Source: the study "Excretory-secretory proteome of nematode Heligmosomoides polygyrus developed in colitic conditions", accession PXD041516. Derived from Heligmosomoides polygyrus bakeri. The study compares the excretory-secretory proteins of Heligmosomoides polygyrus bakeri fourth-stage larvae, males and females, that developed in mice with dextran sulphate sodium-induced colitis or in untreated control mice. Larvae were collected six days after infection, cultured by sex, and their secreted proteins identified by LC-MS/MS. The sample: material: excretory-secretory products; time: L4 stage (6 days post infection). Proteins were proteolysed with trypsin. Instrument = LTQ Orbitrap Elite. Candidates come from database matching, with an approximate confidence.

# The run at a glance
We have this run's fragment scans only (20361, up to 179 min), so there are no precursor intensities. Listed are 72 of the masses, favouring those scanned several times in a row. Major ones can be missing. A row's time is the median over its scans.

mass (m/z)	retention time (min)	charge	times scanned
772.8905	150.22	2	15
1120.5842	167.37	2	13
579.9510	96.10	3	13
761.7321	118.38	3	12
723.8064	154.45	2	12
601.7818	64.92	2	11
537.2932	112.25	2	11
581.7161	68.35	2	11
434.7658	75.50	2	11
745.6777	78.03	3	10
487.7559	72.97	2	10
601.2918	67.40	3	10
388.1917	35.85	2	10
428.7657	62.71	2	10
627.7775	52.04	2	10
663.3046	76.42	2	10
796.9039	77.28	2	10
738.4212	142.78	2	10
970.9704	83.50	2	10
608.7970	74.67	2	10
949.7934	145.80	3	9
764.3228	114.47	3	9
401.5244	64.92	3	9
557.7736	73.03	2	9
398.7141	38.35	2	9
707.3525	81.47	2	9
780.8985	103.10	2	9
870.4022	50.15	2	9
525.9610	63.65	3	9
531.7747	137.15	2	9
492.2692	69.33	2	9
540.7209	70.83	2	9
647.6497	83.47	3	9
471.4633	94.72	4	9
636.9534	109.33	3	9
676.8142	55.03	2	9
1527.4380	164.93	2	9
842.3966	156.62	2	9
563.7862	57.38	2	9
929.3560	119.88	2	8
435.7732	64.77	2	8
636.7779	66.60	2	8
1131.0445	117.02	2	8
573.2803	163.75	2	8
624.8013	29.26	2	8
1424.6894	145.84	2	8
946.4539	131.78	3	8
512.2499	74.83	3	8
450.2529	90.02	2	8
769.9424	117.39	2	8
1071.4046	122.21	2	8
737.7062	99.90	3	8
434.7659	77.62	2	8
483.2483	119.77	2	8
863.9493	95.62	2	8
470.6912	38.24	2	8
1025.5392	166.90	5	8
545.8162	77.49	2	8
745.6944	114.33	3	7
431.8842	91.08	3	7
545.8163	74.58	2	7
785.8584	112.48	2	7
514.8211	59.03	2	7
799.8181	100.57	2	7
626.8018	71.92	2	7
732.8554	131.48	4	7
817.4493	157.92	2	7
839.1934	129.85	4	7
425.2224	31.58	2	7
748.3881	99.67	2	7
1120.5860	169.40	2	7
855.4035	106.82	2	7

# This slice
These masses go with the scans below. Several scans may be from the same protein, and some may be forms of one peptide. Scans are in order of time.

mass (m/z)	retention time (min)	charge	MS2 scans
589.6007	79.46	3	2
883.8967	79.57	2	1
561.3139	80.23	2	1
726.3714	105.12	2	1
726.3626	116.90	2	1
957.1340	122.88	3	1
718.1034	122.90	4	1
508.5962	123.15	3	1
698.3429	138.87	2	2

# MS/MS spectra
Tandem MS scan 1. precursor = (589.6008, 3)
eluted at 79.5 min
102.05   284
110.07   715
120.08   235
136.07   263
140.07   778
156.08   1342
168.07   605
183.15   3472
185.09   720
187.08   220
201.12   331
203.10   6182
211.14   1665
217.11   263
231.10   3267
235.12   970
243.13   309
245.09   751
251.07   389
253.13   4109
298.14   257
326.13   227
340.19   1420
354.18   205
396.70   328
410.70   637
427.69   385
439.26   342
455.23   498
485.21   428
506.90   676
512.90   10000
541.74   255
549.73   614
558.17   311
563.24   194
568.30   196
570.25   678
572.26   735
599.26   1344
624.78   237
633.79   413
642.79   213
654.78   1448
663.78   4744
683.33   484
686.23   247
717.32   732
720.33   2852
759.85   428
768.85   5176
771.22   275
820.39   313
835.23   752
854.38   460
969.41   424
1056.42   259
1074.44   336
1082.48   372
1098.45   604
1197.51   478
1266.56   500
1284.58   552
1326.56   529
Top hit: TEPIEVEDHFDTTPH
Reliability: secure, 99%
Peak assignments: 156.08 (y(1)), 253.13 (y(2)), 354.18 (y(3)), 455.23 (y(4)), 570.25 (y(5)), 717.32 (y(6)), 854.38 (y(7)), 427.69 (y(7)^2), 969.41 (y(8)), 485.21 (y(8)^2), 1098.45 (y(9)), 549.73 (y(9)^2), 1197.51 (y(10)), 1326.56 (y(11)), 663.78 (y(11)^2), 720.33 (y(12)^2), 768.85 (y(13)^2), 512.90 (y(13)^3), 231.10 (b(2)), 235.12 (y(2)-18), 654.78 (y(11)-18^2), 759.85 (y(13)-18^2), 203.10 (a(2)), 183.15 (internal PI-28), 211.14 (internal PI), 243.13 (internal IE), 340.19 (internal EPI), 439.26 (internal PIEV), 568.30 (internal PIEVE), 683.33 (internal PIEVED), 102.05 (Imm-E), 110.07 (Imm-H), 120.08 (Imm-F)

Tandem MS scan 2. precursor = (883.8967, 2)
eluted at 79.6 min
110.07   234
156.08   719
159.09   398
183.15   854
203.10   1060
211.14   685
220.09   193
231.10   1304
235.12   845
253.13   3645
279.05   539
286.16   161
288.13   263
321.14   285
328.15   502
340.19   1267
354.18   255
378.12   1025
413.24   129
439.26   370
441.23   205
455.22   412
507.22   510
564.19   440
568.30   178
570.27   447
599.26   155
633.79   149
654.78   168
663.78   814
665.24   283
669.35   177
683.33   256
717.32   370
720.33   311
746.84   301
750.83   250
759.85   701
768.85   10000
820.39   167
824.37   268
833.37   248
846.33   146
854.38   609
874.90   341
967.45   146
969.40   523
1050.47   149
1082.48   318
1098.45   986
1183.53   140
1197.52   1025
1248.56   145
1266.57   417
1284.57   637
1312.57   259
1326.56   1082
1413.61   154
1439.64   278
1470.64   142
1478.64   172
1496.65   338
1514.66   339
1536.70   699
The same neutral mass as scan 1, at another charge and at about the same time. Recurring here: scan 1's y(6), y(7), y(8), y(9), y(11), y(11)^2, y(12)^2 and y(13)^2.
Top hit: TEPIEVEDHFDTTPH
Reliability: secure, 99%
Peak assignments: 156.08 (y(1)), 253.13 (y(2)), 354.18 (y(3)), 455.22 (y(4)), 717.32 (y(6)), 854.38 (y(7)), 969.40 (y(8)), 1098.45 (y(9)), 599.26 (y(10)^2), 1326.56 (y(11)), 663.78 (y(11)^2), 1439.64 (y(12)), 720.33 (y(12)^2), 1536.70 (y(13)), 768.85 (y(13)^2), 833.37 (y(14)^2), 231.10 (b(2)), 328.15 (b(3)), 441.23 (b(4)), 669.35 (b(6)), 1050.47 (b(9)), 1312.57 (b(11)), 1413.61 (b(12)), 1514.66 (b(13)), 235.12 (y(2)-18), 654.78 (y(11)-18^2), 759.85 (y(13)-18^2), 824.37 (y(14)-18^2), 1496.65 (b(13)-18), 203.10 (a(2)), 413.24 (a(4)), 1284.57 (a(11)), 874.90 (p-18^2), 183.15 (internal PI-28), 211.14 (internal PI), 340.19 (internal EPI), 439.26 (internal PIEV), 568.30 (internal PIEVE), 683.33 (internal PIEVED), 110.07 (Imm-H)

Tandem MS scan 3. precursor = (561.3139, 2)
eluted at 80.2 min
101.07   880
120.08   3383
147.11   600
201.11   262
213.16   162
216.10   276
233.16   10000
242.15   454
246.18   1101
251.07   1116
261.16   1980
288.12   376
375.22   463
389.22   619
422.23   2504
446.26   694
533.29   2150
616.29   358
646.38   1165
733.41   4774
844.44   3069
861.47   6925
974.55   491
Top hit: FIQSLSAEVK
Reliability: secure, 99%
Peak assignments: 147.11 (y(1)), 246.18 (y(2)), 375.22 (y(3)), 446.26 (y(4)), 533.29 (y(5)), 646.38 (y(6)), 733.41 (y(7)), 861.47 (y(8)), 974.55 (y(9)), 261.16 (b(2)), 389.22 (b(3)), 844.44 (y(8)-17), 422.23 (y(8)-18^2), 233.16 (a(2)), 216.10 (internal QS), 242.15 (internal IQ), 288.12 (internal SAE), 101.07 (Imm-Q), 120.08 (Imm-F)

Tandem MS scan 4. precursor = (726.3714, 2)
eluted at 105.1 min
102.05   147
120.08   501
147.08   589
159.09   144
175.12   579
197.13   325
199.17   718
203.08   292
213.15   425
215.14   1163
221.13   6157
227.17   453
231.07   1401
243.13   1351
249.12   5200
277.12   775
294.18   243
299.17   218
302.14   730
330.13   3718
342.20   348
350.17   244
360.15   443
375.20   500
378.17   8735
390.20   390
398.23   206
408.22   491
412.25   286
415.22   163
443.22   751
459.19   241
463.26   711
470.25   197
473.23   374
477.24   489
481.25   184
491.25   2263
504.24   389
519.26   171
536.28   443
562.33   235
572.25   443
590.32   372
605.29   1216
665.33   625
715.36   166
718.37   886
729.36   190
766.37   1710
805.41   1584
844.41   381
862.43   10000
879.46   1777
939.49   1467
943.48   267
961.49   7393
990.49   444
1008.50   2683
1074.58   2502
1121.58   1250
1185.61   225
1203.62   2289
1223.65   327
Top hit: TFEIVGSLTEAER
Reliability: secure, 99%
Peak assignments: 175.12 (y(1)), 375.20 (y(3)), 504.24 (y(4)), 605.29 (y(5)), 718.37 (y(6)), 805.41 (y(7)), 862.43 (y(8)), 961.49 (y(9)), 481.25 (y(9)^2), 1074.58 (y(10)), 1203.62 (y(11)), 249.12 (b(2)), 378.17 (b(3)), 491.25 (b(4)), 590.32 (b(5)), 844.41 (y(8)-18), 943.48 (y(9)-18), 1185.61 (y(11)-18), 221.13 (a(2)), 350.17 (a(3)), 463.26 (a(4)), 562.33 (a(5)), 197.13 (internal LT-18), 215.14 (internal LT), 243.13 (internal EI), 277.12 (internal FE), 302.14 (internal TEA), 330.13 (internal EAE), 390.20 (internal FEI), 102.05 (Imm-E), 120.08 (Imm-F)

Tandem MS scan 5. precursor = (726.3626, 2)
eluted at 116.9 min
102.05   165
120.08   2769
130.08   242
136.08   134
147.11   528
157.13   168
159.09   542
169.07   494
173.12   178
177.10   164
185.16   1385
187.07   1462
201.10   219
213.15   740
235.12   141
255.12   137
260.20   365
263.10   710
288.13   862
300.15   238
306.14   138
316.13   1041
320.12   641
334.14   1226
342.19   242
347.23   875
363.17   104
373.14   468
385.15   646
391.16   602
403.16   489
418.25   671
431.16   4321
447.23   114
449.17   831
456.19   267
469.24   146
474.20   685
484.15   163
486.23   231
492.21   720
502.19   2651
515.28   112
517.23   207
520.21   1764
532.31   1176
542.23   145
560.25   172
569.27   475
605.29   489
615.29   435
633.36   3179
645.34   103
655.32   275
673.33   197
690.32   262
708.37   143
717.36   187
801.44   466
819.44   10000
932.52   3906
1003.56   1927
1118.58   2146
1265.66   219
Top hit: EGFDAIWTNASLK
Reliability: secure, 99%
Peak assignments: 147.11 (y(1)), 260.20 (y(2)), 347.23 (y(3)), 532.31 (y(5)), 633.36 (y(6)), 819.44 (y(7)), 932.52 (y(8)), 1003.56 (y(9)), 1118.58 (y(10)), 1265.66 (y(11)), 187.07 (b(2)), 334.14 (b(3)), 449.17 (b(4)), 520.21 (b(5)), 515.28 (y(5)-17), 316.13 (b(3)-18), 431.16 (b(4)-18), 502.19 (b(5)-18), 102.05 (a(1)), 306.14 (a(3)), 492.21 (a(5)), 717.36 (p-18^2), 263.10 (internal FD), 288.13 (internal WT), 320.12 (internal GFD), 391.16 (internal GFDA), 447.23 (internal FDAI), 120.08 (Imm-F)

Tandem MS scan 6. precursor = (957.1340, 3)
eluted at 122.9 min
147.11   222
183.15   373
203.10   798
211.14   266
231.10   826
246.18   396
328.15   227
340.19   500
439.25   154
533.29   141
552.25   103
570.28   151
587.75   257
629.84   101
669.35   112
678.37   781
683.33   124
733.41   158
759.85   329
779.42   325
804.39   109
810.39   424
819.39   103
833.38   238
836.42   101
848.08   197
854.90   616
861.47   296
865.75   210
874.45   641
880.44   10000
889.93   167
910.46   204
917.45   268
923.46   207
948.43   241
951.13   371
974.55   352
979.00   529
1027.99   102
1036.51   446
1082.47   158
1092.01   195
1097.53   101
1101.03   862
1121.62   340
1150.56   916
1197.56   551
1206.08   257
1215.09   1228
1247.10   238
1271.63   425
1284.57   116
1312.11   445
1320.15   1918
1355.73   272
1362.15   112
Compared with scan 1, this peptide measures about 1102.60 Da heavier. The peaks in common include that scan's b(2). Moved by the same mass, divided by the ion's charge: that scan's y(2) to 1355.73 (y(12) here), y(7)^2 to 979.00 (y(17)^2 here), y(8)^2 to 1036.51 (y(18)^2 here), y(9)^2 to 1101.03 (y(19)^2 here), y(11)^2 to 1215.09 (y(21)^2 here).
Top hit: TEPIEVEDHFDTTPHFIQSLSAEVK
Reliability: secure, 99%
Peak assignments: 147.11 (y(1)), 246.18 (y(2)), 533.29 (y(5)), 733.41 (y(7)), 861.47 (y(8)), 974.55 (y(9)), 1121.62 (y(10)), 629.84 (y(11)^2), 1355.73 (y(12)), 678.37 (y(12)^2), 779.42 (y(14)^2), 910.46 (y(16)^2), 979.00 (y(17)^2), 1036.51 (y(18)^2), 1101.03 (y(19)^2), 1150.56 (y(20)^2), 1215.09 (y(21)^2), 1271.63 (y(22)^2), 848.08 (y(22)^3), 1320.15 (y(23)^2), 880.44 (y(23)^3), 923.46 (y(24)^3), 231.10 (b(2)), 328.15 (b(3)), 570.28 (b(5)), 669.35 (b(6)), 948.43 (b(16)^2), 1362.15 (b(24)^2), 1027.99 (y(18)-17^2), 1206.08 (y(21)-18^2), 203.10 (a(2)), 951.13 (p-18^3), 183.15 (internal PI-28), 211.14 (internal PI), 340.19 (internal EPI), 439.25 (internal PIEV), 683.33 (internal PIEVED)

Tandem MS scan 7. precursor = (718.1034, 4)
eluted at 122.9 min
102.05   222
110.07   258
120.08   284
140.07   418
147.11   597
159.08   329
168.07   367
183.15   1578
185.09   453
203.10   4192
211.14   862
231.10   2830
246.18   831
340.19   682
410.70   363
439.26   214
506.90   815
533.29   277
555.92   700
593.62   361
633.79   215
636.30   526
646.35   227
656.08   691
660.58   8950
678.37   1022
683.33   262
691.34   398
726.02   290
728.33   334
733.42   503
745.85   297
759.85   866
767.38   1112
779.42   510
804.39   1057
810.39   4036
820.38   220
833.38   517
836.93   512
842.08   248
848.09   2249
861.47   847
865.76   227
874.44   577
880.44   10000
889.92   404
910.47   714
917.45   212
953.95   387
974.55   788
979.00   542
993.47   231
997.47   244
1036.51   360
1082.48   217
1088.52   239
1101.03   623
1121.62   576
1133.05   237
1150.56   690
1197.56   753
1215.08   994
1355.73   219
The same neutral mass as scan 6, in a different charge state and at about the same time. Recurring here: that scan's y(16)^2, y(17)^2, y(18)^2, y(19)^2, y(20)^2, y(21)^2, y(22)^3 and y(23)^3.
Top hit: TEPIEVEDHFDTTPHFIQSLSAEVK
Reliability: secure, 99%
Peak assignments: 147.11 (y(1)), 246.18 (y(2)), 533.29 (y(5)), 733.42 (y(7)), 861.47 (y(8)), 974.55 (y(9)), 1121.62 (y(10)), 1355.73 (y(12)), 678.37 (y(12)^2), 779.42 (y(14)^2), 836.93 (y(15)^2), 910.47 (y(16)^2), 979.00 (y(17)^2), 1036.51 (y(18)^2), 691.34 (y(18)^3), 1101.03 (y(19)^2), 1150.56 (y(20)^2), 767.38 (y(20)^3), 1215.08 (y(21)^2), 810.39 (y(21)^3), 848.09 (y(22)^3), 880.44 (y(23)^3), 231.10 (b(2)), 203.10 (a(2)), 159.08 (internal SA), 183.15 (internal PI-28), 211.14 (internal PI), 340.19 (internal EPI), 439.26 (internal PIEV), 683.33 (internal PIEVED), 102.05 (Imm-E), 110.07 (Imm-H), 120.08 (Imm-F)

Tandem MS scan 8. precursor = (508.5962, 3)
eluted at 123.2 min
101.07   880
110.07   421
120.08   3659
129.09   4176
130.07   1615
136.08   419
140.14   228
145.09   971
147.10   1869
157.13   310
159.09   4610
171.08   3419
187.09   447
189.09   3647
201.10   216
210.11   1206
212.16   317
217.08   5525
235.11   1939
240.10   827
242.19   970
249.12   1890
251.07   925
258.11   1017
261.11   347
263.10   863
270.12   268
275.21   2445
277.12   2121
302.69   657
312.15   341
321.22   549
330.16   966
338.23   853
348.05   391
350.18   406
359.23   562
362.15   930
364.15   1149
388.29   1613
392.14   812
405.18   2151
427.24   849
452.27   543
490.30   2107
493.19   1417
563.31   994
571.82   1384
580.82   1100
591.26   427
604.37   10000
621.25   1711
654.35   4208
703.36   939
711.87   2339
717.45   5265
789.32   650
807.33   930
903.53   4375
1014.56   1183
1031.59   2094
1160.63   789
Top hit: TDFEQWLSEIKK
Reliability: secure, 99%
Peak assignments: 275.21 (y(2)), 388.29 (y(3)), 604.37 (y(5)), 302.69 (y(5)^2), 717.45 (y(6)), 359.23 (y(6)^2), 903.53 (y(7)), 452.27 (y(7)^2), 1031.59 (y(8)), 1160.63 (y(9)), 580.82 (y(9)^2), 654.35 (y(10)^2), 711.87 (y(11)^2), 217.08 (b(2)), 364.15 (b(3)), 493.19 (b(4)), 621.25 (b(5)), 807.33 (b(6)), 1014.56 (y(8)-17), 571.82 (y(9)-18^2), 703.36 (y(11)-17^2), 789.32 (b(6)-18), 189.09 (a(2)), 235.11 (internal DF-28), 240.10 (internal EQ-18), 242.19 (internal IK), 249.12 (internal FE-28), 258.11 (internal EQ), 263.10 (internal DF), 277.12 (internal FE), 312.15 (internal LSE-18), 330.16 (internal LSE), 392.14 (internal DFE), 405.18 (internal FEQ), 591.26 (internal FEQW), 101.07 (Imm-Q), 120.08 (Imm-F), 159.09 (Imm-W)

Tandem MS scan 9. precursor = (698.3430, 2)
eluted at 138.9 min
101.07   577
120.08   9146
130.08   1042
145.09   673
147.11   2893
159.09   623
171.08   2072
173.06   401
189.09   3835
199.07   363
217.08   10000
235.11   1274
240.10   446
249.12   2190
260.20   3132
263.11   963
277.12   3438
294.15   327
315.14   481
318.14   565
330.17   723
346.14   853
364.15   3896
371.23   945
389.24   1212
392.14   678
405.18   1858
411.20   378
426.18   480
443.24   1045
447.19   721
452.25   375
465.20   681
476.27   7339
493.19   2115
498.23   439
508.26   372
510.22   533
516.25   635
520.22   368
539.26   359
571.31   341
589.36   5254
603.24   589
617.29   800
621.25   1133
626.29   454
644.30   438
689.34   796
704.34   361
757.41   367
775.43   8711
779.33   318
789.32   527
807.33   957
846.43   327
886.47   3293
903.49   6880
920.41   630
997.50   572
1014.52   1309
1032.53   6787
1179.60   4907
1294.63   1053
Relative to scan 8, the neutral mass is about 128.10 Da lighter. Shared peaks include scan 8's b(2), b(3), b(4), b(5) and b(6). Shifted by that mass: scan 8's y(2) to 147.11 (y(1) here), y(3) to 260.20 (y(2) here), y(5) to 476.27 (y(4) here), y(6) to 589.36 (y(5) here), y(7) to 775.43 (y(6) here).
Top hit: TDFEQWLSEIK
Reliability: secure, 99%
Peak assignments: 147.11 (y(1)), 260.20 (y(2)), 389.24 (y(3)), 476.27 (y(4)), 589.36 (y(5)), 775.43 (y(6)), 903.49 (y(7)), 452.25 (y(7)^2), 1032.53 (y(8)), 1179.60 (y(9)), 1294.63 (y(10)), 217.08 (b(2)), 364.15 (b(3)), 493.19 (b(4)), 621.25 (b(5)), 807.33 (b(6)), 920.41 (b(7)), 371.23 (y(3)-18), 886.47 (y(7)-17), 443.24 (y(7)-18^2), 1014.52 (y(8)-18), 508.26 (y(8)-17^2), 346.14 (b(3)-18), 603.24 (b(5)-18), 789.32 (b(6)-18), 189.09 (a(2)), 465.20 (a(4)), 779.33 (a(6)), 689.34 (p-18^2), 249.12 (internal FE-28), 277.12 (internal FE), 315.14 (internal QW), 330.17 (internal LSE), 392.14 (internal DFE), 405.18 (internal FEQ), 516.25 (internal WLSE), 101.07 (Imm-Q), 120.08 (Imm-F), 159.09 (Imm-W)

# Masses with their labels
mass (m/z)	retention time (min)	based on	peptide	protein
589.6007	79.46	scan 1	TEPIEVEDHFDTTPH	DUF148 domain-containing protein (A0A183FXJ2)
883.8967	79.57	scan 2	TEPIEVEDHFDTTPH	DUF148 domain-containing protein (A0A183FXJ2)
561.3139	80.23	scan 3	FIQSLSAEVK	DUF148 domain-containing protein (A0A183FXJ2)
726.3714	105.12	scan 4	TFEIVGSLTEAER	DUF148 domain-containing protein (A0A183FXJ2)
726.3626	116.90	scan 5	EGFDAIWTNASLK	DUF148 domain-containing protein (A0A183FXJ2)
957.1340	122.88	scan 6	TEPIEVEDHFDTTPHFIQSLSAEVK	DUF148 domain-containing protein (A0A183FXJ2)
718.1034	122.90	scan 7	TEPIEVEDHFDTTPHFIQSLSAEVK	DUF148 domain-containing protein (A0A183FXJ2)
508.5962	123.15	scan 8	TDFEQWLSEIKK	DUF148 domain-containing protein (A0A183FXJ2)
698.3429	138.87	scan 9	TDFEQWLSEIK	DUF148 domain-containing protein (A0A183FXJ2)

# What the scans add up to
- Scans 1, 2, 3, 4, 5, 6, 7, 8 and 9: 7 peptides of DUF148 domain-containing protein (HPBE_LOCUS13276, A0A183FXJ2). These scans cover residues 62-74, 82-119 and 141-152 of its 201 residues.